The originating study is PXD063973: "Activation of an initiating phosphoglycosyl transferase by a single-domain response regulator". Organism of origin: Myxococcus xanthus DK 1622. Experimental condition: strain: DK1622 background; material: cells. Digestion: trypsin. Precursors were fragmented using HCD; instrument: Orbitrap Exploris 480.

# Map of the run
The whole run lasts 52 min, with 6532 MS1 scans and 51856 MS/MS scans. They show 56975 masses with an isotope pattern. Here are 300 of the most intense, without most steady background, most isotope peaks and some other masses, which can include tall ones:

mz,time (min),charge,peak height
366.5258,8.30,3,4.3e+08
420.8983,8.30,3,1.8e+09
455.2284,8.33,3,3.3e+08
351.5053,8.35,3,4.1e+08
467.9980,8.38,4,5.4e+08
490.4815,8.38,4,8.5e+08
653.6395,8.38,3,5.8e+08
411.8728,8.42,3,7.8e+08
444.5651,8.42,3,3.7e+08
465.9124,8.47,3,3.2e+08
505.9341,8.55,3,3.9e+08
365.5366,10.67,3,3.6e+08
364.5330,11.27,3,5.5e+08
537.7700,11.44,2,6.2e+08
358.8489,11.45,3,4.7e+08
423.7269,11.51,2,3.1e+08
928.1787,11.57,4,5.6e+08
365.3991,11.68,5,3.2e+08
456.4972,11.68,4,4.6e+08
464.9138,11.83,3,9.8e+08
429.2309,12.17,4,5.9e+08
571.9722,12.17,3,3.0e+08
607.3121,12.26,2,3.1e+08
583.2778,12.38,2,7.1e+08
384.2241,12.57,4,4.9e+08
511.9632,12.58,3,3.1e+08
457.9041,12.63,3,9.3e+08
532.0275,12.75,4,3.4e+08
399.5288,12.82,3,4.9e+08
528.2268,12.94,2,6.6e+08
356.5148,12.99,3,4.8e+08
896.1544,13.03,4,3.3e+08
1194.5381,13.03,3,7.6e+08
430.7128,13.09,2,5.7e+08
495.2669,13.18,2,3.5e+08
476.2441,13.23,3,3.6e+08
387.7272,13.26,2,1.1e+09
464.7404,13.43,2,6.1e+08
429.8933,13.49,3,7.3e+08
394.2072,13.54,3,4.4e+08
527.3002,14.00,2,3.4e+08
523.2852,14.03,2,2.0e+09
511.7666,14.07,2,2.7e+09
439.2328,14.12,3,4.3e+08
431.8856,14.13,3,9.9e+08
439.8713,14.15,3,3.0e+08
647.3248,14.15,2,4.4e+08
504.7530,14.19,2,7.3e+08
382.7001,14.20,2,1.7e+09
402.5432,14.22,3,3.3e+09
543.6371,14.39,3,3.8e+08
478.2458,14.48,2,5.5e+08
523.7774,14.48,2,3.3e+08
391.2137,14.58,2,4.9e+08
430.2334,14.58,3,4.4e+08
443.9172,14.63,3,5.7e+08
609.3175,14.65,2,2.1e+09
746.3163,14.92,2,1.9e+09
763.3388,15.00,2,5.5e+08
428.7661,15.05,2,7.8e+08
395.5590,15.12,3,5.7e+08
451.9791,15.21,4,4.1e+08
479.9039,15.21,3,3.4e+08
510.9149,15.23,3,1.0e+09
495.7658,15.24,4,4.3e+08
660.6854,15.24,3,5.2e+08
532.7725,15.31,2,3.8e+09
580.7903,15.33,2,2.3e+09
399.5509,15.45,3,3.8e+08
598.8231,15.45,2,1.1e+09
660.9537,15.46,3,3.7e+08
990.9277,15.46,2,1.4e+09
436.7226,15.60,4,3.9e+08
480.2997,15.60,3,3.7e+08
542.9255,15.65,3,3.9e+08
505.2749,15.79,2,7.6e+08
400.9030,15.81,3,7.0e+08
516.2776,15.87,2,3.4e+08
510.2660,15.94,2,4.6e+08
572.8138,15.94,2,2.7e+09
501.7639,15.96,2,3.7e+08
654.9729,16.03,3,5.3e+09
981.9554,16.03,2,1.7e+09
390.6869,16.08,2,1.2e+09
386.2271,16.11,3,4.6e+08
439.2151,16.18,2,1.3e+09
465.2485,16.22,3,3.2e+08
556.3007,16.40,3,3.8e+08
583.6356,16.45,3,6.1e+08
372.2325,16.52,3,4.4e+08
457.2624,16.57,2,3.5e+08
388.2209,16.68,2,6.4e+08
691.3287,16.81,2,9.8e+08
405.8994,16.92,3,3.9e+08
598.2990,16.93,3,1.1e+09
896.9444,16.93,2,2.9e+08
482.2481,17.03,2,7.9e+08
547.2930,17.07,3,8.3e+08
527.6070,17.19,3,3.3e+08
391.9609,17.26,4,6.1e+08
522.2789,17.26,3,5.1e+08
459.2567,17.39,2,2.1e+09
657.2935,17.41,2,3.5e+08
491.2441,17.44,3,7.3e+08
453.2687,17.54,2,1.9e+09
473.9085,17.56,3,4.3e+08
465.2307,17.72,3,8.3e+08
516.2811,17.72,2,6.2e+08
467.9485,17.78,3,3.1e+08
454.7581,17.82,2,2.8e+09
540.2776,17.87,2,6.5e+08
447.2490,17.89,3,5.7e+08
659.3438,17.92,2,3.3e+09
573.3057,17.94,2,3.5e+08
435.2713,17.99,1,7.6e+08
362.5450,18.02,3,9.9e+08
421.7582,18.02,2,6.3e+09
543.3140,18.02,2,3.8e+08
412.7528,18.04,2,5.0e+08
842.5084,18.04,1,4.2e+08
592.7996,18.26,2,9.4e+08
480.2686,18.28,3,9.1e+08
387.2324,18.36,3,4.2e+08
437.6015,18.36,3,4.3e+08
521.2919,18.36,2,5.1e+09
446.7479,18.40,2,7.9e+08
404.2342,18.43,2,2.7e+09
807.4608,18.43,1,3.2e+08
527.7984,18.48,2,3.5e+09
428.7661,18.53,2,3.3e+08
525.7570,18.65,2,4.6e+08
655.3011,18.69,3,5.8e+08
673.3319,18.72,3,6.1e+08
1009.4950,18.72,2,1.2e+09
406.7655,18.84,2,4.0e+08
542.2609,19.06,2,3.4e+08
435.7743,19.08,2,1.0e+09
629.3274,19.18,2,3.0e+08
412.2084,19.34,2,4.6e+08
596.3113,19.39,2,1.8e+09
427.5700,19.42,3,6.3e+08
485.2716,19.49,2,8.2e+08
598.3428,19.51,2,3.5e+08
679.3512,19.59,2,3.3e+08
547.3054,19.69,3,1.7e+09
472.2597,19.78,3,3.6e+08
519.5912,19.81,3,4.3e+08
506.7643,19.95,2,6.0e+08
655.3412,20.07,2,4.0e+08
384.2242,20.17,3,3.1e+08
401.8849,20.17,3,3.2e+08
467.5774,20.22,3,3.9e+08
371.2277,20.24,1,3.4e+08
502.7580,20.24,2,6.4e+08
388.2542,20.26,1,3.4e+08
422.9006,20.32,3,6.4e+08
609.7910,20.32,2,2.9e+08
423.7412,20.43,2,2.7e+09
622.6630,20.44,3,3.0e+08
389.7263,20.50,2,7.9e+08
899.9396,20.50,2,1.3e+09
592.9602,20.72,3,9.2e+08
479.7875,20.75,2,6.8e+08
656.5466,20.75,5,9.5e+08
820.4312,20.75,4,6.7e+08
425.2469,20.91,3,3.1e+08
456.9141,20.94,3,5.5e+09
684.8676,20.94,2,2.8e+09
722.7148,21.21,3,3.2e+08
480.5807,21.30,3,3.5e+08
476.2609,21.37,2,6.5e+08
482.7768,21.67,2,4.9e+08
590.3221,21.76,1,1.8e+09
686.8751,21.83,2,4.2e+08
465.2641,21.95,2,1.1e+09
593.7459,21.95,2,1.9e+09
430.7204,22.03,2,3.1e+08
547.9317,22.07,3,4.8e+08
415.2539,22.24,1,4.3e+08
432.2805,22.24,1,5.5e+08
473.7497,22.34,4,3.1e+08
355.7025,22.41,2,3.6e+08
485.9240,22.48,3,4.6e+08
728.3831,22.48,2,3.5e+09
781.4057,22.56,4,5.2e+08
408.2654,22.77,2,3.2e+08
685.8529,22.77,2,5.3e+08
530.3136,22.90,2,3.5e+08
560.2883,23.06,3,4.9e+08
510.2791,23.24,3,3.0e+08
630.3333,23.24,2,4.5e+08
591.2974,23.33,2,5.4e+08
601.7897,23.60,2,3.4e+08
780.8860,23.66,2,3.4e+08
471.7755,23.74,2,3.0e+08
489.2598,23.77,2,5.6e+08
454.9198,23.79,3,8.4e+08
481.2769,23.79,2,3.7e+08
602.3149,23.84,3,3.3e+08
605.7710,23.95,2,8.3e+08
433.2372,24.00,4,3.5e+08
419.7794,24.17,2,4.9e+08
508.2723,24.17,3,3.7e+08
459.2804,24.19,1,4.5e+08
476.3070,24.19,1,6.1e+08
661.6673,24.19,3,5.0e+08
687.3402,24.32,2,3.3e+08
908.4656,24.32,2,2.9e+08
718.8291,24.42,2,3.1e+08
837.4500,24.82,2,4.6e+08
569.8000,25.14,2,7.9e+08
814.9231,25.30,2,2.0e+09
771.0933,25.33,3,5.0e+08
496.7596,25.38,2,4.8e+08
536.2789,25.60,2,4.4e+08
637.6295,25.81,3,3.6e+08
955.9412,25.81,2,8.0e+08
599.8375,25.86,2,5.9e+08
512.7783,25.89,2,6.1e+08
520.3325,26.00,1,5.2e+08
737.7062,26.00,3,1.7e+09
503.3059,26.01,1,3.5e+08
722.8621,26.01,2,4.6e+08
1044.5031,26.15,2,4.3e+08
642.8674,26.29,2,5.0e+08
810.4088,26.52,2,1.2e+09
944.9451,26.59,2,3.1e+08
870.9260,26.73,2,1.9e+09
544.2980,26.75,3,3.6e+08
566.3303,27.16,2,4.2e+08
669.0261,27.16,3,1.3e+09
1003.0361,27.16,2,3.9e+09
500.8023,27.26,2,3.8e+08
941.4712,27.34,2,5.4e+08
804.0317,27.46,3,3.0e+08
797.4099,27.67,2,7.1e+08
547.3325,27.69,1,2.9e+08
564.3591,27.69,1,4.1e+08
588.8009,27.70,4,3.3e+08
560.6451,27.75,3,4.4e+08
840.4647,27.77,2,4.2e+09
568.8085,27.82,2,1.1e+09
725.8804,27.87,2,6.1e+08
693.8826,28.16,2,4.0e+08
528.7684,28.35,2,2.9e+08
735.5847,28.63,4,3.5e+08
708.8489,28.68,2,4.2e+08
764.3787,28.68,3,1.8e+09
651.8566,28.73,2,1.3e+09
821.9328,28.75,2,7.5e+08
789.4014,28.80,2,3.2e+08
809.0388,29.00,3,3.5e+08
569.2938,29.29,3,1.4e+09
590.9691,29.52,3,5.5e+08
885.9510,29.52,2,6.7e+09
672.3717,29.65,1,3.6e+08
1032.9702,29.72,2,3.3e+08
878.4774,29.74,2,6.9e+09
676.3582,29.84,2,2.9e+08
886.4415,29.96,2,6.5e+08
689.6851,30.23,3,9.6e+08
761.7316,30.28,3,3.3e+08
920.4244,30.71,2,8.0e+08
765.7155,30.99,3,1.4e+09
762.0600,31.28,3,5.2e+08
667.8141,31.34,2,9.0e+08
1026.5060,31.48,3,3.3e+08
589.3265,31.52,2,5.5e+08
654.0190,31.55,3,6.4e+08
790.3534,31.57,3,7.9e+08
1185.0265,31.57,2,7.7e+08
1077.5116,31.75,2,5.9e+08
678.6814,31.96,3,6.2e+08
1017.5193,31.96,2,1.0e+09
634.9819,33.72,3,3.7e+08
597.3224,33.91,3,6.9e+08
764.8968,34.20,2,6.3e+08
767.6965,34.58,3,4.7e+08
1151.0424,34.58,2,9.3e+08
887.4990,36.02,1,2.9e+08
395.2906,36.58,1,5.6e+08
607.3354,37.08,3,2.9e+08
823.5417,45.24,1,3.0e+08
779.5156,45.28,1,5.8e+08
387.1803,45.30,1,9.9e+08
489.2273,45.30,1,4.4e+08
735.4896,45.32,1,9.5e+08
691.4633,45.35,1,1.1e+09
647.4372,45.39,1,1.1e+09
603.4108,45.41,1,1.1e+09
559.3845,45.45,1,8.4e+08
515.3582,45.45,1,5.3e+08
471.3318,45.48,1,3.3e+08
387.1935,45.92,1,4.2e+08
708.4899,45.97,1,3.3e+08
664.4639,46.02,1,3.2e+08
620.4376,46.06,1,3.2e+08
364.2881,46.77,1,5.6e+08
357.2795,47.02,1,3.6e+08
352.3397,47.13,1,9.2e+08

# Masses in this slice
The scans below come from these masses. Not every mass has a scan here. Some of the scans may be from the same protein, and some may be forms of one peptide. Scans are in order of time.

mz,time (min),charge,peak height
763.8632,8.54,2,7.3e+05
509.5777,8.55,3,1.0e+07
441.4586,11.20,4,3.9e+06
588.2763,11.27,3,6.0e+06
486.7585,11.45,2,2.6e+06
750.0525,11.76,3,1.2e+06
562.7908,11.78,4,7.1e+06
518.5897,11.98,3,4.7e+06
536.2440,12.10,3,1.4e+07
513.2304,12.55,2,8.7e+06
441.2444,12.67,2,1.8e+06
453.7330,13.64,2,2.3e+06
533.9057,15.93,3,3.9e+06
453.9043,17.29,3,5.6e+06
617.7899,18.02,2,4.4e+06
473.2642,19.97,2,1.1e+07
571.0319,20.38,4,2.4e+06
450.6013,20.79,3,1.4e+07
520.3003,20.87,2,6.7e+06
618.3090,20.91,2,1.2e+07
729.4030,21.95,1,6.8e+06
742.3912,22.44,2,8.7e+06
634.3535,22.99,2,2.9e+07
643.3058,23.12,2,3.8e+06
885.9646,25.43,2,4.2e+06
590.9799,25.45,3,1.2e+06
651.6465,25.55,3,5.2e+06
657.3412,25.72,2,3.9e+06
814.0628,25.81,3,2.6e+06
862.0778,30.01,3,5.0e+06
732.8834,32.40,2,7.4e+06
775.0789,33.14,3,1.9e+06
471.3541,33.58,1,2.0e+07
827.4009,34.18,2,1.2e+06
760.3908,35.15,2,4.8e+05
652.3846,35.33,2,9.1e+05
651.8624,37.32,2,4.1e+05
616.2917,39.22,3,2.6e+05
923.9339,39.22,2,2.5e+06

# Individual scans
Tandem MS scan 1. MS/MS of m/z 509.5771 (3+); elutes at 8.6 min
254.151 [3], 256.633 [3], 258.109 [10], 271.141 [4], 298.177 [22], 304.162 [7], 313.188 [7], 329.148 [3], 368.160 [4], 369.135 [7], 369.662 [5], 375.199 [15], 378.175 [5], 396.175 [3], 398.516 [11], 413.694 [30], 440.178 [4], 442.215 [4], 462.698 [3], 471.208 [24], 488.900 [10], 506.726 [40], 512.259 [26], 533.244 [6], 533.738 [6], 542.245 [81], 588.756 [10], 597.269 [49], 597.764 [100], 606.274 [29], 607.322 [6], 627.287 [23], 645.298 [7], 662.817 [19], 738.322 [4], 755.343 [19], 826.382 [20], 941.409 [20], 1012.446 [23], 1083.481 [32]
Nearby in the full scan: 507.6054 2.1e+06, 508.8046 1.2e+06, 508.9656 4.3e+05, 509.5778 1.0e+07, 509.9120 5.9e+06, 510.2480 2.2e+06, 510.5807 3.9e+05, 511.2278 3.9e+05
Matches:
* TTIQAADAQDHAER | 0.99
From: Uncharacterized protein (BHS09_06810, A0AAE6KR43)
Ions assigned: {"y11-NH3++": 597.764, "y10++": 542.245, "y11-H2O++": 597.269, "y9++": 506.726, "y10": 1083.481, "y7++": 413.694, "y11++": 606.274, "y4": 512.259, "y8++": 471.208, "y5": 627.287, "y9": 1012.446, "b3-H2O": 298.177, "y8": 941.409, "y7": 826.382, "y12++": 662.817, "y6": 755.343, "y3": 375.199, "AAD internal": 258.109, "y2": 304.162, "IQA internal": 313.188, "y10-H2O++": 533.244, "y6-NH3++": 369.662, "y6++": 378.175, "y12+++": 442.215, "QAA internal": 271.141, "y6-NH3": 738.322, "y4++": 256.633, "AADA internal": 329.148, "y8-NH3++": 462.698}

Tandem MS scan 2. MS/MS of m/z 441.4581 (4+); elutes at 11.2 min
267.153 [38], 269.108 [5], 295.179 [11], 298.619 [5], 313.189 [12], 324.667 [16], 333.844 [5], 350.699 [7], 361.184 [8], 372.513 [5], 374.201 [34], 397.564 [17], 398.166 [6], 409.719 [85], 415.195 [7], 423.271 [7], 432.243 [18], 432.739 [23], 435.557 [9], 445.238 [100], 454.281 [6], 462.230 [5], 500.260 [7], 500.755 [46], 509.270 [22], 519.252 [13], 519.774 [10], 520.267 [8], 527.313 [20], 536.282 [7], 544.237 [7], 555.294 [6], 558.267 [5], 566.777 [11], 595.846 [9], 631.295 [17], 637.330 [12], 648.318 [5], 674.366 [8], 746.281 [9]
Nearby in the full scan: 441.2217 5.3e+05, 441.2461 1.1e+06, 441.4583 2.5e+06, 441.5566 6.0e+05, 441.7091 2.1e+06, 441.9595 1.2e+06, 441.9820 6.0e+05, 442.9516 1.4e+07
Matches:
* GNKDESDQAAVDAMRR | 0.99
From: Fructose-1,6-bisphosphatase (glpX, Q1D3Z7)
Ions assigned: {"y8++": 445.238, "y7++": 409.719, "y9-NH3++": 500.755, "y4++": 267.153, "y6++": 374.201, "y9++": 509.270, "y5-NH3": 631.295, "y5++": 324.667, "y10++": 566.777, "y9-H2O++": 500.260, "b5": 544.237, "b4": 415.195, "b4-NH3": 398.166, "y10-NH3++": 558.267}

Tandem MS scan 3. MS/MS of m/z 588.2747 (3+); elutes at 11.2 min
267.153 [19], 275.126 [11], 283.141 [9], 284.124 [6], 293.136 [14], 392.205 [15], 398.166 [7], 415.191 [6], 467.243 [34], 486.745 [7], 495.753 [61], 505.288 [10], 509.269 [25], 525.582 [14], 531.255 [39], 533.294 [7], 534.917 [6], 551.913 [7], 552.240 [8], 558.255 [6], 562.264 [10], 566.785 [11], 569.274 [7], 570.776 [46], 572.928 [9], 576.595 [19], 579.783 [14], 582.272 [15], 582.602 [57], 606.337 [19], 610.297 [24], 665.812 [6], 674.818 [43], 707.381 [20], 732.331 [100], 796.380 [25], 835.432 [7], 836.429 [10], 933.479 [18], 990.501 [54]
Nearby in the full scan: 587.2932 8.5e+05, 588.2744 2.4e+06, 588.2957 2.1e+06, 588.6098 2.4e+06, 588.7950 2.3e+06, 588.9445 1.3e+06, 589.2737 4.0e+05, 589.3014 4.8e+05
The same neutral mass as scan 2, at another charge and at about the same time. Shared peaks include that scan's b4, y4++, y9++ and y10++.
Matches:
* GNKDESDQAAVDAMRR | 0.99
From: Fructose-1,6-bisphosphatase (glpX, Q1D3Z7)
Ions assigned: {"y13++": 732.331, "prec-NH3+++": 582.602, "y12++": 674.818, "y14+++": 531.255, "y9++": 509.269, "y14++": 796.380, "y11++": 610.297, "y4++": 267.153, "prec-H2O+++": 582.272, "y10++": 566.785, "b3-NH3": 283.141, "y15+++": 569.274, "b4-NH3": 398.166, "y4": 533.294, "b4": 415.191, "b11++": 558.255, "y12-H2O++": 665.812}

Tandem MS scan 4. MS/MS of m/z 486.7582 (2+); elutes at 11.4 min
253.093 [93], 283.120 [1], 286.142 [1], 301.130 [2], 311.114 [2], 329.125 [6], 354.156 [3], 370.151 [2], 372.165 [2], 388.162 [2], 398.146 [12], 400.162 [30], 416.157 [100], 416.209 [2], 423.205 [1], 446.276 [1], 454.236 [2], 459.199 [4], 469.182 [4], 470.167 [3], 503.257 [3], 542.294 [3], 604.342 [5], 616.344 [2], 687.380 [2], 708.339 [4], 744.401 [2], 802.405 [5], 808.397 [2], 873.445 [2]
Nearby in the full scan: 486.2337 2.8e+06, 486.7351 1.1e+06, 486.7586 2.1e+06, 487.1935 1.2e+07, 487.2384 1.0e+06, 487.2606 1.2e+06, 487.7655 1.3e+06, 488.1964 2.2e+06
Matches:
* VADAIEAQR | 0.90
From: Uncharacterized protein (BHS09_06810, A0AAE6KR43)
Ions assigned: {"y7": 802.405, "y4": 503.257, "y8": 873.445, "y6": 687.380, "y5": 616.344, "b3": 286.142}

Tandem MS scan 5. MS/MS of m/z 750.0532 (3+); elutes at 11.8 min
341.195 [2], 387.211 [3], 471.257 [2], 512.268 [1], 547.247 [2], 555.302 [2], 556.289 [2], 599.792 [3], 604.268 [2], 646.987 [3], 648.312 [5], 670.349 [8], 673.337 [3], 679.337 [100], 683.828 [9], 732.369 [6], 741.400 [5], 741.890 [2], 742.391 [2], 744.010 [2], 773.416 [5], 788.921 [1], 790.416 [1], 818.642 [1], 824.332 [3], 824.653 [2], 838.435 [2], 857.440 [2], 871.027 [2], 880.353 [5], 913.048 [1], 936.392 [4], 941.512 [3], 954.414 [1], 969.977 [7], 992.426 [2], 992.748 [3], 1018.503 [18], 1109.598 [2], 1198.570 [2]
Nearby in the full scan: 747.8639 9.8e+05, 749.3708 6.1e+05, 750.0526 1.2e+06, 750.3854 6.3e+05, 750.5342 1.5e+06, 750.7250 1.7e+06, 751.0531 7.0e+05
Matches:
* LVPPEKEEKPSGSEAPAEPTR | 0.90
From: Uncharacterized protein (MXAN_3802, Q1D5T9)
Ions assigned: {"y19+++": 679.337, "y19++": 1018.503, "y6": 670.349, "y18++": 969.977, "y7": 741.400, "y18+++": 646.987, "y12++": 599.792, "y12": 1198.570, "b16++": 838.435}

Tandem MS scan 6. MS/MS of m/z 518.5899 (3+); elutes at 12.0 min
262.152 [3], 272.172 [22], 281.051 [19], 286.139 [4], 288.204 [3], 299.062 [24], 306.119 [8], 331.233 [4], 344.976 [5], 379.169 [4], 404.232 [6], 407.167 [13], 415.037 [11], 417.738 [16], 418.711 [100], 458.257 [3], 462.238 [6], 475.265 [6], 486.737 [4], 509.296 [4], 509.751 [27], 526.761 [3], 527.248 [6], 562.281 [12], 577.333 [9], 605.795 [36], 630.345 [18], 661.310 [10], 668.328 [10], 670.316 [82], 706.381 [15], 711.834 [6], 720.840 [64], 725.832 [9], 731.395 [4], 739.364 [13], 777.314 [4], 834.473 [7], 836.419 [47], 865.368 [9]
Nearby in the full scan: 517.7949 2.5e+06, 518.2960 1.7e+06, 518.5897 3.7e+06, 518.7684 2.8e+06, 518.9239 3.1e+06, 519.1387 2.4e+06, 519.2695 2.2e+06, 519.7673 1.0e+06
Matches:
* LTESAEREYAAASR | 0.99
From: DUF1444 domain-containing protein (MXAN_7048, Q1CWR2)
Ions assigned: {"y12++": 670.316, "y13++": 720.840, "y11++": 605.795, "y10++": 562.281, "y12-H2O++": 661.310, "y13-H2O++": 711.834, "y4": 404.232, "y8++": 462.238, "y5": 475.265, "y9++": 526.761, "y2": 262.152}

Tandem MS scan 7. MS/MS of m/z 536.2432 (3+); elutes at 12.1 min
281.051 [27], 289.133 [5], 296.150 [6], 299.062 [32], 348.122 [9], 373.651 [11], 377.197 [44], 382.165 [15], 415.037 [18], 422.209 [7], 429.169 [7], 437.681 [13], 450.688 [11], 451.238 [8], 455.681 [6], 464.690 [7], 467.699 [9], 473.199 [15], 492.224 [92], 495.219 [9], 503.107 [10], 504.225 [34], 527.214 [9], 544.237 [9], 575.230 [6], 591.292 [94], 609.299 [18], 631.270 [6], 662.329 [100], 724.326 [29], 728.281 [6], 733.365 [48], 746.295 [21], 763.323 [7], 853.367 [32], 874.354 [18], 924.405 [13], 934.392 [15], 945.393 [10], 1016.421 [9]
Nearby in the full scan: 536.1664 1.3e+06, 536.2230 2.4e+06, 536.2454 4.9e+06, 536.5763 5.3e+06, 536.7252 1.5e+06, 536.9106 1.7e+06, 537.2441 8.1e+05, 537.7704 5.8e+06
Matches:
* GNKDESDQAAVDAMR | 0.99
From: Fructose-1,6-bisphosphatase (glpX, Q1D3Z7)
Ions assigned: {"y6": 662.329, "y5": 591.292, "y4": 492.224, "y7": 733.365, "y3": 377.197, "b7": 746.295, "b8": 874.354, "b9++": 473.199, "b8++": 437.681, "b7++": 373.651, "b9": 945.393, "b5-NH3": 527.214, "b10": 1016.421, "b5": 544.237, "y8-H2O++": 422.209, "b8-NH3++": 429.169, "b9-NH3++": 464.690, "b6": 631.270, "b7-H2O": 728.281, "y5++": 296.150, "y2-NH3": 289.133}
Likely interfering peptide: M[Oxidation]AEDGTFER, 2+, precursor 536.22. Ions: b3 348.122, y5 609.299, y6 724.326, y7 853.367, y8 924.405

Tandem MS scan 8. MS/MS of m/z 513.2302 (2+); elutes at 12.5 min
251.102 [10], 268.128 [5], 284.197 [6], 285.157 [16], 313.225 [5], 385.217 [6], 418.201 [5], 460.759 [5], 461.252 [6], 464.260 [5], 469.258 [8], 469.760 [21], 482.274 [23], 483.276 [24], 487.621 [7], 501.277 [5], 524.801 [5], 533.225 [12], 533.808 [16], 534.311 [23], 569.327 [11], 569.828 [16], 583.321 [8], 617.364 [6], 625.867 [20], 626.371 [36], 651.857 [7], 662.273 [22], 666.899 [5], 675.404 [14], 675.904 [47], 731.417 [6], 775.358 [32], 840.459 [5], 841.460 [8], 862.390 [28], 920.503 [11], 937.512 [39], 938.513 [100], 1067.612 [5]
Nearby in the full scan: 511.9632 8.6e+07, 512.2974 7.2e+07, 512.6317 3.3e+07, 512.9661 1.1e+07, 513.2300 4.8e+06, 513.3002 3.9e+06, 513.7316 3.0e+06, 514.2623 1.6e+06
Matches:
* YSLEDENR | 0.99
From: MaoC domain protein (MXAN_4672, Q1D3D5)
Ions assigned: {"y6": 775.358, "y7": 862.390, "y5": 662.273, "y4": 533.225, "b2": 251.102, "y3": 418.201}

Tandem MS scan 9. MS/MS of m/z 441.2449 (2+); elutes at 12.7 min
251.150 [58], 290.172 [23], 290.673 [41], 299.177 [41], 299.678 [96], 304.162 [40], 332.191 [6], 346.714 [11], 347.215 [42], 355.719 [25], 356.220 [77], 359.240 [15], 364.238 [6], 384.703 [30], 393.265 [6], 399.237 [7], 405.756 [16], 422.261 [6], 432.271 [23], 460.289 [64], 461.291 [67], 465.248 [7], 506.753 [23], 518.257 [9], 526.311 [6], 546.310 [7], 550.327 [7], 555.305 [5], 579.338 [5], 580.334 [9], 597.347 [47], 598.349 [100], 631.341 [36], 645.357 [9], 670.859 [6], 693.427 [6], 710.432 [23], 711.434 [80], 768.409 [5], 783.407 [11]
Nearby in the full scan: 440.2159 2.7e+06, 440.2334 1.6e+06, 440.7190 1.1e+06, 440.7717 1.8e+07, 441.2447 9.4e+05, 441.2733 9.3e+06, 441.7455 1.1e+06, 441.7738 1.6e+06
Matches:
* IHLVDER | 0.95
From: Sec translocon accessory complex subunit YajC (yajC, Q1D3B5)
Ions assigned: {"b2": 251.150, "y2": 304.162, "y5": 631.341, "y6++": 384.703, "y4": 518.257, "b3": 364.238}
Likely interfering peptide: AVLHTALR, 2+, precursor 440.77. Ions: y3 359.240, y4 460.289, y5 597.347, y6 710.432

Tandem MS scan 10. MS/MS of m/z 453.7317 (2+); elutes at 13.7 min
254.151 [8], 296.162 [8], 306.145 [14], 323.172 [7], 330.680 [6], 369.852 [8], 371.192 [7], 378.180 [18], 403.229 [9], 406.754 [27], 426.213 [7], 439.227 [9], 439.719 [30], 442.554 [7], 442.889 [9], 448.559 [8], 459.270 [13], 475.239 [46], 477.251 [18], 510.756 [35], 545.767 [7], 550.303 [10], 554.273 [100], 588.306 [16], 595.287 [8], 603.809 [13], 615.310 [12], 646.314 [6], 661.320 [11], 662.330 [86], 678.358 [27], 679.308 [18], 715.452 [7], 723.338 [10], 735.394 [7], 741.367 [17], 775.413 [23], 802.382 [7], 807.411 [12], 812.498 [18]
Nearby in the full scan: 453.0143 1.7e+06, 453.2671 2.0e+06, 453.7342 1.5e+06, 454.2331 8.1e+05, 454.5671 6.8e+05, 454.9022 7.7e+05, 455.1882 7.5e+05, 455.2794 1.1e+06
Matches:
* MLGQVC[Carbamidomethyl]AK | 0.85
From: Uncharacterized protein (BHS09_06810, A0AAE6KR43)
Ions assigned: {"y6": 662.330, "y7": 775.413, "y3": 378.180, "y4": 477.251}

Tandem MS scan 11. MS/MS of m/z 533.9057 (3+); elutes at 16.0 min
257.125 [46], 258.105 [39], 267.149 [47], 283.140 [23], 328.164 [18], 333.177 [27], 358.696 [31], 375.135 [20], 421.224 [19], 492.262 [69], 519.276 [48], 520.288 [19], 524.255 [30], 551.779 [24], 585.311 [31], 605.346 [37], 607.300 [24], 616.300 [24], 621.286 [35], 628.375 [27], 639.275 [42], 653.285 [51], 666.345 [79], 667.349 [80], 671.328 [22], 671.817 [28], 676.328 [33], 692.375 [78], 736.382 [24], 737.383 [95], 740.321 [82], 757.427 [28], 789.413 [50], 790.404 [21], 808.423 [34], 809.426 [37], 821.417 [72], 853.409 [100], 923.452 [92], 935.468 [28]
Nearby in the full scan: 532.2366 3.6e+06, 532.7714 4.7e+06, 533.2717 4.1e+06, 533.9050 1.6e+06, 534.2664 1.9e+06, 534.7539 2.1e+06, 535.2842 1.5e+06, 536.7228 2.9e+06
Matches:
* FFGGGC[Carbamidomethyl]ETHSVVM[Oxidation]R | 0.60
From: Fructose-1,6-bisphosphatase (glpX, Q1D3Z7), if the peptide is right
Ions assigned: {"y12++": 653.285, "a2": 267.149, "y12-CH4SO++": 621.286, "y4": 520.288, "y3": 421.224}
Likely interfering peptide: AANAAFSVEGK, 2+, precursor 532.77. Ions: b3 257.125, b4 328.164, y3 333.177, y5 519.276, y6 666.345, y7 737.383, y8 808.423

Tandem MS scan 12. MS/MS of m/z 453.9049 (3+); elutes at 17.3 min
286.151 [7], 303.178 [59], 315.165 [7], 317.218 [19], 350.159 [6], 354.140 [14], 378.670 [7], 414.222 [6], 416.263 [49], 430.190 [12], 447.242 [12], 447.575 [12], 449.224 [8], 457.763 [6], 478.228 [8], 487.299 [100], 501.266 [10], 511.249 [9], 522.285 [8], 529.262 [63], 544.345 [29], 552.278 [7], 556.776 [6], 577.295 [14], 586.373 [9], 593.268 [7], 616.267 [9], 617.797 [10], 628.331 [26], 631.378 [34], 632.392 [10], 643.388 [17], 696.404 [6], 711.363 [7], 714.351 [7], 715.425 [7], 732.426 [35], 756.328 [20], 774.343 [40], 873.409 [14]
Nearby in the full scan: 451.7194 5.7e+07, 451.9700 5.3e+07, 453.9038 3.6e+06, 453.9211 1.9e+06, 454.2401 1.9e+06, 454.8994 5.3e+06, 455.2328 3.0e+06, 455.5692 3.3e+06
Matches:
* THDVYTGVALAGR | 0.99
From: dTTP/UTP pyrophosphatase (MXAN_2642, Q1D912)
Ions assigned: {"y5": 487.299, "b10++": 529.262, "y3": 303.178, "y4": 416.263, "b7": 774.343, "b7-H2O": 756.328, "y7": 643.388, "b8": 873.409, "b3": 354.140, "b5": 616.267, "y6": 586.373, "y3-NH3": 286.151, "b7-H2O++": 378.670, "b6-H2O++": 350.159}
Likely interfering peptide: KGDEVVTSGGILGK, 3+, precursor 453.92. Ions: y3 317.218, y6 544.345, b6 628.331, y7 631.378, y8 732.426

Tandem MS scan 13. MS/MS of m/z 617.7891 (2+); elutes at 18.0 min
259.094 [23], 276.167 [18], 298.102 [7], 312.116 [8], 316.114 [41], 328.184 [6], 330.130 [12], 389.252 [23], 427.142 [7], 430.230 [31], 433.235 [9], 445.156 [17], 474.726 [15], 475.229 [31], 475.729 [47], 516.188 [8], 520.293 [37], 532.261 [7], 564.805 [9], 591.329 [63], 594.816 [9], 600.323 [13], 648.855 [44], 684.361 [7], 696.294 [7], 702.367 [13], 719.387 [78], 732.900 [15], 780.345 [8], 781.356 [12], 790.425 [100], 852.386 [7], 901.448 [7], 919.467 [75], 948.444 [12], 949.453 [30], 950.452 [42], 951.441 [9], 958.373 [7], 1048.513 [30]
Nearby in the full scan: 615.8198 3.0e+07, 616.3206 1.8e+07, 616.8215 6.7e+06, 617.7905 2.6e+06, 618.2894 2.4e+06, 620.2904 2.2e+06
Matches:
* DAEEAQAMLTR | 0.99
From: dTTP/UTP pyrophosphatase (MXAN_2642, Q1D912)
Ions assigned: {"y7": 790.425, "y6": 719.387, "y8": 919.467, "y5": 591.329, "b3": 316.114, "y4": 520.293, "y9": 1048.513, "EE internal": 259.094, "y3": 389.252, "y2": 276.167, "b4": 445.156, "y6-NH3": 702.367, "AEE internal": 330.130, "b3-H2O": 298.102, "b4-H2O": 427.142}

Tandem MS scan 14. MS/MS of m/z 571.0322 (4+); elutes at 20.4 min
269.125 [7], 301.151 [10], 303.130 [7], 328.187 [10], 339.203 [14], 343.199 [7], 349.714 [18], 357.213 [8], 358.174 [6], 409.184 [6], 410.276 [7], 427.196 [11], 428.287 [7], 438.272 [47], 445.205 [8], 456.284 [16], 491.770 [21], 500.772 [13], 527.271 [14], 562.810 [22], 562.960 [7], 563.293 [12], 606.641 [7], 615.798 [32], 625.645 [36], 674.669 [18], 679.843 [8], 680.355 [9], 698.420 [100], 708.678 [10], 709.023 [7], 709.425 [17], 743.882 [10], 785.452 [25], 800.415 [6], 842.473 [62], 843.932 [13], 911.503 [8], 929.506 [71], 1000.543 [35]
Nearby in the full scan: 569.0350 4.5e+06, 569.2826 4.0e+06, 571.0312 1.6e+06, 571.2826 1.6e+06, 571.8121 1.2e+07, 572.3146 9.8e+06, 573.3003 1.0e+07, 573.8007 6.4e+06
Matches:
* ASTFGMSLQKPAEADREMVGR | 0.90
From: DUF1444 domain-containing protein (MXAN_7048, Q1CWR2)
Ions assigned: {"y17+++": 625.645, "y11++": 615.798, "y18+++": 674.669, "y15++": 843.932, "y15+++ isotope": 563.293, "y13++": 743.882, "y12++": 679.843, "y15+++": 562.960, "y16+++": 606.641, "y14++": 800.415}

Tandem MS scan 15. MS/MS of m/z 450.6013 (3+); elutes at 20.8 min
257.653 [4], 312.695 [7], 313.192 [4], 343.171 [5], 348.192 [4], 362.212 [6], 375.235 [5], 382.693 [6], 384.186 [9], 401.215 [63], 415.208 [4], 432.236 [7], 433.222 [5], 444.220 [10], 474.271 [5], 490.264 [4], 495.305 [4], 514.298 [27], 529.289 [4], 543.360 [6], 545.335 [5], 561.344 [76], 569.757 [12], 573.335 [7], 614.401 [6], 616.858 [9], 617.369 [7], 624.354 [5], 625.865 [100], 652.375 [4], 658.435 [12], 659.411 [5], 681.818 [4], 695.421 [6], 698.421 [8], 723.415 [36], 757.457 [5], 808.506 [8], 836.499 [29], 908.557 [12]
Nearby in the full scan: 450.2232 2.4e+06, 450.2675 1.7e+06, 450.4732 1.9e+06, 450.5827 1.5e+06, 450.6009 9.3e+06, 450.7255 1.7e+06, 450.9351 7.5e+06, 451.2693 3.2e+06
Matches:
* VEGRPIAILPER | 0.99
From: DUF1444 domain-containing protein (MXAN_7048, Q1CWR2)
Ions assigned: {"y11++": 625.865, "y10++": 561.344, "y3": 401.215, "b7": 723.415, "b8": 836.499, "y4": 514.298, "y8": 908.557, "y11-H2O++": 616.858, "y3-NH3": 384.186, "a8": 808.506, "y6": 698.421, "b7++": 362.212, "a7": 695.421, "EGR internal": 343.171, "y4++": 257.653, "b6": 652.375}

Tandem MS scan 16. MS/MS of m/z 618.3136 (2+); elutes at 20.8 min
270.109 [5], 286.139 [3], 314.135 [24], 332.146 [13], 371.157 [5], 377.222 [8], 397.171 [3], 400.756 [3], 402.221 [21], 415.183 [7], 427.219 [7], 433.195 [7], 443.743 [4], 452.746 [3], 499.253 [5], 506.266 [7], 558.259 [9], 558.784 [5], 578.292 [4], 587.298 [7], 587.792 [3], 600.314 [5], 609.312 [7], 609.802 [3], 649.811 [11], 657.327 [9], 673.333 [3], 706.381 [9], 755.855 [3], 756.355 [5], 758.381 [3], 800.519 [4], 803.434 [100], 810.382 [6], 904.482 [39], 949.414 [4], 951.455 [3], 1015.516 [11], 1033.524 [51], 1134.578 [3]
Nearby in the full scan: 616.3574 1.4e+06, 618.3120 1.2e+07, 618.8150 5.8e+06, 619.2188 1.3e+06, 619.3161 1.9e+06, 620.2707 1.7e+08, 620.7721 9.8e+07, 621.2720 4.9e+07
Matches:
* TTETPSLEMVK | 0.99
From: DUF1444 domain-containing protein (MXAN_7048, Q1CWR2)
Ions assigned: {"y7": 803.434, "y9": 1033.524, "y8": 904.482, "b3-H2O": 314.135, "y7++": 402.221, "b3": 332.146, "y9-H2O": 1015.516, "y6": 706.381, "PSLEM internal": 558.259, "PSLEMV internal": 657.327, "y3": 377.222, "prec-H2O++": 609.312, "PSLE internal": 427.219, "b4": 433.195, "y4": 506.266, "b4-H2O": 415.183, "y10-H2O++": 558.784, "y8-H2O++": 443.743, "y8++": 452.746, "prec-NH3++": 609.802, "TPS internal": 286.139, "y10": 1134.578}

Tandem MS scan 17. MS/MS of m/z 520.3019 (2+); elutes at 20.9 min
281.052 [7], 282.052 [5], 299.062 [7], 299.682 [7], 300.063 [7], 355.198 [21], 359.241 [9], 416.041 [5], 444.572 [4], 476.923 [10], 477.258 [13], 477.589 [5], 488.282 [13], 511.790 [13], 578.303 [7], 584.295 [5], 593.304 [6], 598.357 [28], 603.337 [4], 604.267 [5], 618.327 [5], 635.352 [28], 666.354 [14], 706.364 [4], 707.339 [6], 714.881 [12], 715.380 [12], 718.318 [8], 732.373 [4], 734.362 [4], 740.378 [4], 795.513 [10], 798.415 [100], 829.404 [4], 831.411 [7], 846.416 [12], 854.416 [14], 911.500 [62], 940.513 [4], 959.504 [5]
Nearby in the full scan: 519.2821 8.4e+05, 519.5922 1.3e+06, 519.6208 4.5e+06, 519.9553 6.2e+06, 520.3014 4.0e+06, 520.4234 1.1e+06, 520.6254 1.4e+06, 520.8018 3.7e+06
Matches:
* KLYFEAIR | 0.99
From: MaoC domain protein (MXAN_4672, Q1D3D5)
Ions assigned: {"y6": 798.415, "y7": 911.500, "y5": 635.352, "prec-NH3++": 511.790, "y4": 488.282, "y3": 359.241, "y5-NH3": 618.327}
Likely interfering peptide: KPPFFDNLPKEPK, 3+, precursor 519.62. Ions: y5 598.357, b6 732.373, b7 846.416, y8 940.513, b8 959.504

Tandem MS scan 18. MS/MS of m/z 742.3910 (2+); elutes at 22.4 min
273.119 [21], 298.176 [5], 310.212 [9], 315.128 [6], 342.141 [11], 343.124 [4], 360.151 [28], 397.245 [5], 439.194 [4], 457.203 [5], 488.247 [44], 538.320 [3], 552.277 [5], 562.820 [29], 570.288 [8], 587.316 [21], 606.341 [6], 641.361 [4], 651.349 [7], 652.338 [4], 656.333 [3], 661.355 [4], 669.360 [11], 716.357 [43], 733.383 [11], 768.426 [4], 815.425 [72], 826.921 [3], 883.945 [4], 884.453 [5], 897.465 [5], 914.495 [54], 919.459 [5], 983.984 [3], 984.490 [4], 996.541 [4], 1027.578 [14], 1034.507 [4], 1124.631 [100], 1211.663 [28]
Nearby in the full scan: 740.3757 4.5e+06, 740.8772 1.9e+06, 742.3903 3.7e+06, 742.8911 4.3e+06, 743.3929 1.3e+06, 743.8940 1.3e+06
Matches:
* SGQSPIVVEVPRES | 0.99
From: MaoC domain protein (MXAN_4672, Q1D3D5)
Ions assigned: {"y10": 1124.631, "y7": 815.425, "y8": 914.495, "y4": 488.247, "y6": 716.357, "y10++": 562.820, "b4": 360.151, "y11": 1211.663, "y5": 587.316, "b3": 273.119, "y9": 1027.578, "b7": 669.360, "prec-H2O++": 733.383, "b4-H2O": 342.141, "PIV internal": 310.212, "b6": 570.288, "b7-H2O": 651.349, "y11++": 606.341, "b6-H2O": 552.277, "SPIV internal": 397.245, "SPI internal": 298.176, "b9": 897.465, "b5": 457.203, "b5-H2O": 439.194, "a7": 641.361, "b8": 768.426, "y12-H2O++": 661.355, "b10": 996.541, "b4-NH3": 343.124, "PIVVE internal": 538.320}

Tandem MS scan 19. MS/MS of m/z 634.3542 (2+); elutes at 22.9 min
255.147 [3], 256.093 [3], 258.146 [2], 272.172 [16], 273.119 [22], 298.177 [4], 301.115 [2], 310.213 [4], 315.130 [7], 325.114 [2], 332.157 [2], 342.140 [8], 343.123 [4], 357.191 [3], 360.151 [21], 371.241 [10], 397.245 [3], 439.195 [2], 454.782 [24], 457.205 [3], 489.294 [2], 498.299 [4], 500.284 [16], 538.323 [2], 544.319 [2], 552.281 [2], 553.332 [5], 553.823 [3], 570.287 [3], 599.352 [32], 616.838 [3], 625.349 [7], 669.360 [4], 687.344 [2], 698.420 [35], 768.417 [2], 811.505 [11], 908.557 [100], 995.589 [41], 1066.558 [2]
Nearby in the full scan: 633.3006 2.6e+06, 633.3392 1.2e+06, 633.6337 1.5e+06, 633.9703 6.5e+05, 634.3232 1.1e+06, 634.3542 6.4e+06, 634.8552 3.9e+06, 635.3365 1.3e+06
Relative to scan 18, the neutral mass is about 216.07 Da lighter. Shared peaks include scan 18's b3, b4, b5, b6 and b7. Moved by the same mass: that scan's y4 to 272.172 (y2 here), y5 to 371.241 (y3 here), y6 to 500.284 (y4 here), y7 to 599.352 (y5 here), y8 to 698.420 (y6 here).
Matches:
* SGQSPIVVEVPR | 0.99
From: MaoC domain protein (MXAN_4672, Q1D3D5)
Ions assigned: {"y8": 908.557, "y9": 995.589, "y6": 698.420, "y5": 599.352, "y8++": 454.782, "b3": 273.119, "b4": 360.151, "y4": 500.284, "y2": 272.172, "y7": 811.505, "y3": 371.241, "b4-H2O": 342.140, "prec-H2O++": 625.349, "y9++": 498.299, "PIV internal": 310.213, "b4-NH3": 343.123, "SPI internal": 298.177, "b7": 669.360, "SPIV internal": 397.245, "b6": 570.287, "b3-NH3": 256.093, "y2-NH3": 255.147, "b5": 457.205, "a4": 332.157, "b5-H2O": 439.195, "b6-H2O": 552.281, "y9-H2O++": 489.294, "PIVVE internal": 538.323}

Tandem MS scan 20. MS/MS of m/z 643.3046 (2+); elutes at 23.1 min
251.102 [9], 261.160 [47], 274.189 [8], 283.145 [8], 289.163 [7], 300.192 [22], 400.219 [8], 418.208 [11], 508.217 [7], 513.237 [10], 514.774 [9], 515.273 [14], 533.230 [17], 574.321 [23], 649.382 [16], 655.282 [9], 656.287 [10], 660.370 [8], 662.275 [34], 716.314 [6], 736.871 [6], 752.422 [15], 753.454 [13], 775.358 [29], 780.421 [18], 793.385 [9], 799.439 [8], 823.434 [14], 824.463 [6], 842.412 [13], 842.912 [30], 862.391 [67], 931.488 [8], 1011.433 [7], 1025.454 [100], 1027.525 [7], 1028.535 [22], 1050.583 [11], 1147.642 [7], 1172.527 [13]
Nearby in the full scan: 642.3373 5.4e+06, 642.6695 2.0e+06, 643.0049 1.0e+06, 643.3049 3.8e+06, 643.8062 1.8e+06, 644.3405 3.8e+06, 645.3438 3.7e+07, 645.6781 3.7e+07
Relative to scan 8, the neutral mass is about 260.15 Da heavier. Shared peaks include that scan's y3, y4, y5, y6 and y7.
Matches:
* LFYSLEDENR | 0.99
From: MaoC domain protein (MXAN_4672, Q1D3D5)
Ions assigned: {"y8": 1025.454, "y7": 862.391, "b2": 261.160, "y5": 662.275, "y6": 775.358, "y4": 533.230, "y9": 1172.527, "y3": 418.208, "y8++": 513.237, "YS internal": 251.102, "y2": 289.163}

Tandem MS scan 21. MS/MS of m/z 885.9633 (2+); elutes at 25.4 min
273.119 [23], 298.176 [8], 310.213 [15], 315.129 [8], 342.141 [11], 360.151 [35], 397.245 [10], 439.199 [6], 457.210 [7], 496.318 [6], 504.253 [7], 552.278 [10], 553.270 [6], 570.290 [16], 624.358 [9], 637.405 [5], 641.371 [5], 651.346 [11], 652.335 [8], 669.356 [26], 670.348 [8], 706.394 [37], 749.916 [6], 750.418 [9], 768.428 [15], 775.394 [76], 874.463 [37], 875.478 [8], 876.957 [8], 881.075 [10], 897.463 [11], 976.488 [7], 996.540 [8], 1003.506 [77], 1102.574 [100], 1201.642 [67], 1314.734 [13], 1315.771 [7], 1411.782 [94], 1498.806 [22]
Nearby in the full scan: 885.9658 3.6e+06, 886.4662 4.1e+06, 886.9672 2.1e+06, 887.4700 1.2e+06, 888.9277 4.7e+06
Compared with scan 18, this peptide measures about 287.14 Da heavier. Shared peaks include scan 18's b3, b4, b6, b7, b8, b9 and b10. Shifted by that mass: scan 18's y4 to 775.394 (y7 here), y5 to 874.463 (y8 here), y6 to 1003.506 (y9 here), y7 to 1102.574 (y10 here), y8 to 1201.642 (y11 here).
Matches:
* SGQSPIVVEVPRESLSS | 0.99
From: MaoC domain protein (MXAN_4672, Q1D3D5)
Ions assigned: {"y10": 1102.574, "y13": 1411.782, "y9": 1003.506, "y7": 775.394, "y11": 1201.642, "y8": 874.463, "y13++": 706.394, "b4": 360.151, "b7": 669.356, "b3": 273.119, "y14": 1498.806, "b6": 570.290, "PIV internal": 310.213, "b8": 768.428, "y12": 1314.734, "b4-H2O": 342.141, "b9": 897.463, "b7-H2O": 651.346, "SPIV internal": 397.245, "b6-H2O": 552.278, "b8-H2O": 750.418, "b10": 996.540, "b7-NH3": 652.335, "SPI internal": 298.176, "prec-H2O++": 876.957, "PRESLS internal": 670.348, "y14++": 749.916, "b5-H2O": 439.199}

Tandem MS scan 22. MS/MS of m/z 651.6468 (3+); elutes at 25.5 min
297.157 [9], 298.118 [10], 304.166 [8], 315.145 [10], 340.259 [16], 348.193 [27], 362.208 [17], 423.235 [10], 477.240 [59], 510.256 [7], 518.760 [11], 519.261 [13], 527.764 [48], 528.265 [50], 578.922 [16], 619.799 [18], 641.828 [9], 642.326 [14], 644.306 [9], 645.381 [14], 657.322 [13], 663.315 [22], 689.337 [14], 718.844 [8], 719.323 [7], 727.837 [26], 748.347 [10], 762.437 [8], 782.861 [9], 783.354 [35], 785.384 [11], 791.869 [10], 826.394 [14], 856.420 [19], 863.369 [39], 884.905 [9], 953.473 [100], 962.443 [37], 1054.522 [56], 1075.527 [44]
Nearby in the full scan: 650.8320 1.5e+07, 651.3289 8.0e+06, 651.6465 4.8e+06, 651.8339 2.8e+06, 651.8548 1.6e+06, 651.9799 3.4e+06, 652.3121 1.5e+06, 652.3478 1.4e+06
Matches:
* ALWQESPDSLHWEQAR | 0.90
From: DUF1444 domain-containing protein (MXAN_7048, Q1CWR2)
Ions assigned: {"y13-NH3++": 783.354, "y12++": 727.837, "y11++": 663.315, "y10++": 619.799, "y5": 689.337, "y6": 826.394, "y13++": 791.869, "y14++": 884.905, "y13-H2O++": 782.861, "y12-NH3++": 719.323}
Likely interfering peptide: FVTPAQFEAYK, 2+, precursor 650.83. Ions: b3 348.193, y4 510.256, y5 657.322, y6 785.384, y7 856.420, y8 953.473, y9 1054.522

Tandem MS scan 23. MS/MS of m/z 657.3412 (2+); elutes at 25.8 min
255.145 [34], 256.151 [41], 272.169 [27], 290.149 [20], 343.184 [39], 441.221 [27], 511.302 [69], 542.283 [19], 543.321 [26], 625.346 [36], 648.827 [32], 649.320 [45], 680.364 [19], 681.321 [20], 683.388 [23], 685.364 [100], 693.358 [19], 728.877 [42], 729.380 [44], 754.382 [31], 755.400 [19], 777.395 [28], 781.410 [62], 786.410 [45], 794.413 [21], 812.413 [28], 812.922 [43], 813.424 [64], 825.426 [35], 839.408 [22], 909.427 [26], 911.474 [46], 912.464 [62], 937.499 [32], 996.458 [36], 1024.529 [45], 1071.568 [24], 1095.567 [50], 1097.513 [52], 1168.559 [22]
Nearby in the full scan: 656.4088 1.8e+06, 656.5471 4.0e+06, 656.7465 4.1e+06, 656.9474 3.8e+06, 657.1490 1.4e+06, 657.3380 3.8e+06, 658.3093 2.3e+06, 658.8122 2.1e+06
Matches:
* FAASGVTTGDFLK | 0.90
From: Fructose-1,6-bisphosphatase (glpX, Q1D3Z7)
Ions assigned: {"y7": 781.410, "y11": 1095.567, "y10": 1024.529, "y9": 937.499, "prec-NH3++": 648.827, "b3": 290.149, "y6": 680.364}

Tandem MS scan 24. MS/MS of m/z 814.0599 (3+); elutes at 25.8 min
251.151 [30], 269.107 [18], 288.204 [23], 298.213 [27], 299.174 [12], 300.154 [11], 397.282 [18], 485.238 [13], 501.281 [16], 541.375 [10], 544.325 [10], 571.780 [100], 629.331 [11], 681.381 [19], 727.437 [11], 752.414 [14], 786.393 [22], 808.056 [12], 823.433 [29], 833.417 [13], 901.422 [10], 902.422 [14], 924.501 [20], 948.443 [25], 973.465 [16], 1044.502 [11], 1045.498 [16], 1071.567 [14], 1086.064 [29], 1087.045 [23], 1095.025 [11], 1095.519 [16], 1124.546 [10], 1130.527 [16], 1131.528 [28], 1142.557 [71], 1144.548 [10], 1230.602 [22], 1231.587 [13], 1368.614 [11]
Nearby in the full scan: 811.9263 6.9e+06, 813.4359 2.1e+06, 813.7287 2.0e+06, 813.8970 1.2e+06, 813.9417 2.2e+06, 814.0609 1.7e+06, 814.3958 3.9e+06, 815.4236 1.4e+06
Matches:
* HLETWGVTEDEAFTAAHANLAR isolated at M+1 | 0.90
From: DUF1444 domain-containing protein (MXAN_7048, Q1CWR2)
Ions assigned: {"y21-H2O++": 1142.557, "b2": 251.151, "b17++": 948.443, "y9": 924.501, "y6": 681.381, "y20++ isotope": 1095.519, "y7": 752.414, "y10": 1071.567, "ANL internal": 299.174, "prec-NH3+++": 808.056, "b12": 1368.614, "y20++": 1095.025, "y5": 544.325}

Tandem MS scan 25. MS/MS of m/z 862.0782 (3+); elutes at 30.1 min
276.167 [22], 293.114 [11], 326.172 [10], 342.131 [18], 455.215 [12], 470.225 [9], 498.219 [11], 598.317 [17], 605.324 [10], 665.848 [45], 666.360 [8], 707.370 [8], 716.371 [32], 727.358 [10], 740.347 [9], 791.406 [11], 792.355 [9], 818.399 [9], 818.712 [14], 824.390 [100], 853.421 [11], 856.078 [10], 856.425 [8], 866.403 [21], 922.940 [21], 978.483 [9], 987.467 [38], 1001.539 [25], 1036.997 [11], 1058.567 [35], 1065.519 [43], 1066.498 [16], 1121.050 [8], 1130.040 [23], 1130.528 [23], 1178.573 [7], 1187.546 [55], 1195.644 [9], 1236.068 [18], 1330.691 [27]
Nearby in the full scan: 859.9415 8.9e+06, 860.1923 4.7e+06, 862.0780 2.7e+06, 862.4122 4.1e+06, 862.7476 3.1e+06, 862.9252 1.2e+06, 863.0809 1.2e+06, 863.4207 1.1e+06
Matches:
* LPDEGVELYDEEHGPLWTVETR | 0.99
From: DUF1444 domain-containing protein (MXAN_7048, Q1CWR2)
Ions assigned: {"y21+++": 824.390, "y20++": 1187.546, "y18++": 1065.519, "y16++": 987.467, "y9": 1058.567, "y8": 1001.539, "y19++": 1130.040, "y2": 276.167, "y14++": 866.403, "y15++": 922.940, "PDE internal": 342.131, "y21++": 1236.068, "y10++": 598.317, "b4": 455.215, "PDEGV internal": 498.219, "y6": 791.406, "b8": 853.421, "y17++": 1036.997, "y12++": 727.358, "b3": 326.172, "prec-H2O+++": 856.078, "y5": 605.324, "b7": 740.347, "b14++": 792.355, "y10": 1195.644}

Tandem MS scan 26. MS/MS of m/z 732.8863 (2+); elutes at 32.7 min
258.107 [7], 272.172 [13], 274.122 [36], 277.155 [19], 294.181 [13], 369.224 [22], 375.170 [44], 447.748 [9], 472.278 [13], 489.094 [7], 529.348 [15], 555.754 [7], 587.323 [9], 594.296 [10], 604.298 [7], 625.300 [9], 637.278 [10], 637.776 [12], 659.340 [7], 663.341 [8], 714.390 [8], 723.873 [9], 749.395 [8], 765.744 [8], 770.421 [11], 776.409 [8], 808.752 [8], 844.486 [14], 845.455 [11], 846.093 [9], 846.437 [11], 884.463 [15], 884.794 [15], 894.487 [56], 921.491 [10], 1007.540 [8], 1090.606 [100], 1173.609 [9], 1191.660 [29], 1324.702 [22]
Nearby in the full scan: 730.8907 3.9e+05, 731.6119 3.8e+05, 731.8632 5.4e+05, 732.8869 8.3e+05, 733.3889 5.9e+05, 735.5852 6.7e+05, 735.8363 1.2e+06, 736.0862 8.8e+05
Matches:
* C[Carbamidomethyl]LTPVPELWPPR | 0.90
From: DUF1444 domain-containing protein (MXAN_7048, Q1CWR2)
Ions assigned: {"y9": 1090.606, "y7": 894.487, "b3": 375.170, "b2": 274.122, "y10": 1191.660, "y3": 369.224, "y2": 272.172, "PVP internal": 294.181, "y7++": 447.748, "y10-H2O++": 587.323}

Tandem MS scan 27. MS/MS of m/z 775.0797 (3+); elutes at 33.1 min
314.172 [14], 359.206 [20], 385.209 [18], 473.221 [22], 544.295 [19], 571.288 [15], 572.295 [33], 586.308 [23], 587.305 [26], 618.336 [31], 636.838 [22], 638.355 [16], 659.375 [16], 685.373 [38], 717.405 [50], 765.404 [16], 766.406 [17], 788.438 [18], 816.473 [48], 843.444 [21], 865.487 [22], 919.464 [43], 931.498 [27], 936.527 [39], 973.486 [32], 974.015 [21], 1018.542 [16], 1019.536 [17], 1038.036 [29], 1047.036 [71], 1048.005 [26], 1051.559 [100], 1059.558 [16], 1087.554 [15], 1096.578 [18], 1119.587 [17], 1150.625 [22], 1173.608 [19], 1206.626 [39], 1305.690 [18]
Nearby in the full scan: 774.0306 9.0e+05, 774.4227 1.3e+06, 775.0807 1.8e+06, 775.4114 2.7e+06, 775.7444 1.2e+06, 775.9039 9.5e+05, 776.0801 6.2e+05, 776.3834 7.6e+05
Matches: unidentified

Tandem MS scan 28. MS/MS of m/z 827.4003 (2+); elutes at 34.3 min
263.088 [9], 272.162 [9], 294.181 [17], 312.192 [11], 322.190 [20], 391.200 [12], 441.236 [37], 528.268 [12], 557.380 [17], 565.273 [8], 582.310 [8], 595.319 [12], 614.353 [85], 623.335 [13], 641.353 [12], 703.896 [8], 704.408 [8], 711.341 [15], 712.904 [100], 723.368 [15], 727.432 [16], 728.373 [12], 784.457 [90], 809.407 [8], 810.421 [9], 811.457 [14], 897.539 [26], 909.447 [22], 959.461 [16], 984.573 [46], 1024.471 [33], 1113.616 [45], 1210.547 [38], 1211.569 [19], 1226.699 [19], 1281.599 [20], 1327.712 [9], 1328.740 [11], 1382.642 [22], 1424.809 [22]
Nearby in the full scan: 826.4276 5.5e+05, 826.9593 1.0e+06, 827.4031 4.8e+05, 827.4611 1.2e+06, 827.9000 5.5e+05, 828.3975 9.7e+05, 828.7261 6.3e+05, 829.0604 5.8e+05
Matches:
* TAVTAWDWGAYLGDK | 0.99
From: Branched-chain-amino-acid aminotransferase (ilvE, Q1D827)
Ions assigned: {"y10": 1210.547, "y9": 1024.471, "y12": 1382.642, "y8": 909.447, "y11": 1281.599, "y7": 723.368, "y5": 595.319, "b3": 272.162}
Likely interfering peptide: EVPTLESLGLPADIAK, 2+, precursor 826.96. Ions: y6 614.353, y7 727.432, y8 784.457, y9 897.539, y10 984.573, y11 1113.616, y12 1226.699, y14 1424.809

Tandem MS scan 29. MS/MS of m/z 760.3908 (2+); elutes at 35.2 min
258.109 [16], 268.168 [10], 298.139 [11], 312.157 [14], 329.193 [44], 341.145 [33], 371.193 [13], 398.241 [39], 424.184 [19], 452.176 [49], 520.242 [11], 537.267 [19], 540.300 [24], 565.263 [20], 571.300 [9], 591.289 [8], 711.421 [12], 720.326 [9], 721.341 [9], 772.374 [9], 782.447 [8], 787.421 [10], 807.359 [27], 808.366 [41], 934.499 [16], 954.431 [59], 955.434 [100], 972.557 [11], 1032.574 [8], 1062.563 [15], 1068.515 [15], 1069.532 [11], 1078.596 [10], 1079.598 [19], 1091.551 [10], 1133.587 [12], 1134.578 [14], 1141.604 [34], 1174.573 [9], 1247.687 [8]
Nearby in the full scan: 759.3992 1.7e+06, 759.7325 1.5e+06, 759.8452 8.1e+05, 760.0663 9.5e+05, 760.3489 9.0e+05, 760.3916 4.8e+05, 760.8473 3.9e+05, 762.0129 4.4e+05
Matches:
* ASDLAQFWQNIAR | 0.60
From: Mixed type I polyketide synthase-peptide synthetase (MXAN_3933, Q1D5G0), if the peptide is right
Ions assigned: {"y7": 934.499, "y8": 1062.563, "y9": 1133.587, "y6": 787.421}

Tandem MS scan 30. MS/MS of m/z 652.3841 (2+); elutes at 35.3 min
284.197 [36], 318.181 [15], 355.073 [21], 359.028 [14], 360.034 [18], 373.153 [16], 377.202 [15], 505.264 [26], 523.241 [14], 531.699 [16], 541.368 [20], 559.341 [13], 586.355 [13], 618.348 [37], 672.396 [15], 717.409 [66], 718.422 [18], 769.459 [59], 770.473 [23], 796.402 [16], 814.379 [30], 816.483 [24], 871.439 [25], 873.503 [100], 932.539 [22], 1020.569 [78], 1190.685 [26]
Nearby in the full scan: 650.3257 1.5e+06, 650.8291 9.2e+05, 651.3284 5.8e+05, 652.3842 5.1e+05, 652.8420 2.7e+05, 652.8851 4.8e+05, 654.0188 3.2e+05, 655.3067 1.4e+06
Matches:
* LGLFGVVLQETK | 0.99
From: 5`-nucleotidase (MXAN_5361, Q1D1G2)
Ions assigned: {"y8": 873.503, "y9": 1020.569, "y6": 717.409, "y5": 618.348, "b3": 284.197, "y11": 1190.685, "y4": 505.264, "y7": 816.483, "y3": 377.202, "GLF internal": 318.181}

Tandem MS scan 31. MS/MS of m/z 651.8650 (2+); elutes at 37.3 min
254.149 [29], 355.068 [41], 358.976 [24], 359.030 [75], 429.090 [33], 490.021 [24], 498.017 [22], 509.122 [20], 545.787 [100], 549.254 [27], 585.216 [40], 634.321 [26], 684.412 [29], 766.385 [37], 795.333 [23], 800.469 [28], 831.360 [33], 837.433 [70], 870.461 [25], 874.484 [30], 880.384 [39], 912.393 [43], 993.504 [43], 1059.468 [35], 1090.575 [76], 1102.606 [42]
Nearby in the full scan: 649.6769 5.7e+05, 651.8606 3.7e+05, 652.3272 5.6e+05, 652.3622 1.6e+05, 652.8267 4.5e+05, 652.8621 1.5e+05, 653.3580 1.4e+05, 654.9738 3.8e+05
Matches:
* VLPGVAFLEMAR | 0.90
From: Mixed type I polyketide synthase-peptide synthetase (MXAN_3933, Q1D5G0)
Ions assigned: {"y10++": 545.787, "y10": 1090.575, "y7": 837.433, "y9": 993.504, "y6": 766.385, "PGV internal": 254.149, "b7": 684.412}

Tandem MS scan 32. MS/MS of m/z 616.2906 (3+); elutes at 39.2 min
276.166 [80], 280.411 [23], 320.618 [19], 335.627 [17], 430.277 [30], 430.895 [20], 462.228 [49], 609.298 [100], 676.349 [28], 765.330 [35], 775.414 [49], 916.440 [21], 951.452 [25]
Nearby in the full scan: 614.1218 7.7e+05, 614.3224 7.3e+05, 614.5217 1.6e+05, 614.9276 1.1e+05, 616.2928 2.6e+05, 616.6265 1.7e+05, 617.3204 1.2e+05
Matches:
* AGSDGTFFLDNLFADTR | 0.90
From: DUF1444 domain-containing protein (MXAN_7048, Q1CWR2)
Ions assigned: {"y5": 609.298, "y2": 276.166, "y4": 462.228, "b8-H2O": 765.330, "y8": 951.452}

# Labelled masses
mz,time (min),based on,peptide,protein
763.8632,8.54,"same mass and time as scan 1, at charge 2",TTIQAADAQDHAER,Uncharacterized protein (A0AAE6KR43)
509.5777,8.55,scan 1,TTIQAADAQDHAER,Uncharacterized protein (A0AAE6KR43)
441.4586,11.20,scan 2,GNKDESDQAAVDAMRR,glpX
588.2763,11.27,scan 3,GNKDESDQAAVDAMRR,glpX
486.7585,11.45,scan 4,VADAIEAQR,Uncharacterized protein (A0AAE6KR43)
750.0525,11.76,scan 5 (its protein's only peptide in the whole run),LVPPEKEEKPSGSEAPAEPTR,Uncharacterized protein (Q1D5T9) (rests on one peptide)
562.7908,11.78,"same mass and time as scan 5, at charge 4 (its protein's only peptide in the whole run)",LVPPEKEEKPSGSEAPAEPTR,Uncharacterized protein (Q1D5T9) (rests on one peptide)
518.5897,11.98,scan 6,LTESAEREYAAASR,DUF1444 domain-containing protein (Q1CWR2)
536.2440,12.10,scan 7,GNKDESDQAAVDAMR,glpX
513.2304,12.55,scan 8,YSLEDENR,MaoC domain protein (Q1D3D5)
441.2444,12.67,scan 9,IHLVDER,yajC
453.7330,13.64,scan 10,MLGQVC[Carbamidomethyl]AK,Uncharacterized protein (A0AAE6KR43)
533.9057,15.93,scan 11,FFGGGC[Carbamidomethyl]ETHSVVM[Oxidation]R (uncertain),"glpX, if the peptide is right"
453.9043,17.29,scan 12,THDVYTGVALAGR,MXAN_2642
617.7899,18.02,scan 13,DAEEAQAMLTR,MXAN_2642
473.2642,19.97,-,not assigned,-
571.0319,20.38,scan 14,ASTFGMSLQKPAEADREMVGR,DUF1444 domain-containing protein (Q1CWR2)
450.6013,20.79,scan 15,VEGRPIAILPER,DUF1444 domain-containing protein (Q1CWR2)
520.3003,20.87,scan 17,KLYFEAIR,MaoC domain protein (Q1D3D5)
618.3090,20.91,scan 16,TTETPSLEMVK,DUF1444 domain-containing protein (Q1CWR2)
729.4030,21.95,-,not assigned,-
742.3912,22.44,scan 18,SGQSPIVVEVPRES,MaoC domain protein (Q1D3D5)
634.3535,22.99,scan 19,SGQSPIVVEVPR,MaoC domain protein (Q1D3D5)
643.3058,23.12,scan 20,LFYSLEDENR,MaoC domain protein (Q1D3D5)
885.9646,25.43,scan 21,SGQSPIVVEVPRESLSS,MaoC domain protein (Q1D3D5)
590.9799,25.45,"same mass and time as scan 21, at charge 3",SGQSPIVVEVPRESLSS,MaoC domain protein (Q1D3D5)
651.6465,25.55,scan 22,ALWQESPDSLHWEQAR,DUF1444 domain-containing protein (Q1CWR2)
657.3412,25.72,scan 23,FAASGVTTGDFLK,glpX
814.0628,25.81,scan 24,HLETWGVTEDEAFTAAHANLAR isolated at M+1,DUF1444 domain-containing protein (Q1CWR2)
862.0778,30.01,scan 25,LPDEGVELYDEEHGPLWTVETR,DUF1444 domain-containing protein (Q1CWR2)
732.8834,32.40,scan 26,C[Carbamidomethyl]LTPVPELWPPR,DUF1444 domain-containing protein (Q1CWR2)
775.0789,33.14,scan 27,not assigned,-
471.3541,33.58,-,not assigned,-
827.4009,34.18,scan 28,TAVTAWDWGAYLGDK,ilvE
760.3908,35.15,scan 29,ASDLAQFWQNIAR (uncertain),"Mixed type I polyketide synthase-peptide synthetase (Q1D5G0), if the peptide is right"
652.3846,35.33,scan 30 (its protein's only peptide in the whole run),LGLFGVVLQETK,5`-nucleotidase (Q1D1G2) (rests on one peptide)
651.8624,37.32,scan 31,VLPGVAFLEMAR,Mixed type I polyketide synthase-peptide synthetase (Q1D5G0)
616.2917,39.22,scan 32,AGSDGTFFLDNLFADTR,DUF1444 domain-containing protein (Q1CWR2)
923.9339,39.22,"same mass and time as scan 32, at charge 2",AGSDGTFFLDNLFADTR,DUF1444 domain-containing protein (Q1CWR2)

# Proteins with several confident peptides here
- Scans 1, 4 and 10: 3 peptides of Uncharacterized protein (BHS09_06810, A0AAE6KR43). These scans cover residues 12-25 and 33-49 of its 75 residues.
- Scans 2, 3, 7 and 23: 3 peptides of Fructose-1,6-bisphosphatase (glpX, Q1D3Z7). These scans cover residues 27-42 and 269-281 of its 321 residues. Scan 11 may belong here too.
- Scans 6, 14, 15, 16, 22, 24, 25, 26 and 32: 9 peptides of DUF1444 domain-containing protein (MXAN_7048, Q1CWR2). These scans cover residues 87-103, 120-135, 144-164, 189-232, 253-264, 281-294, 416-427 and 430-440 of its 455 residues.
- Scans 8, 17, 18, 19, 20 and 21: 6 peptides of MaoC domain protein (MXAN_4672, Q1D3D5). These scans cover residues 6-13, 141-150 and 153-169 of its 221 residues.
- Scans 12 and 13: 2 peptides of dTTP/UTP pyrophosphatase (MXAN_2642, Q1D912). These scans cover residues 88-98 and 103-115 of its 196 residues.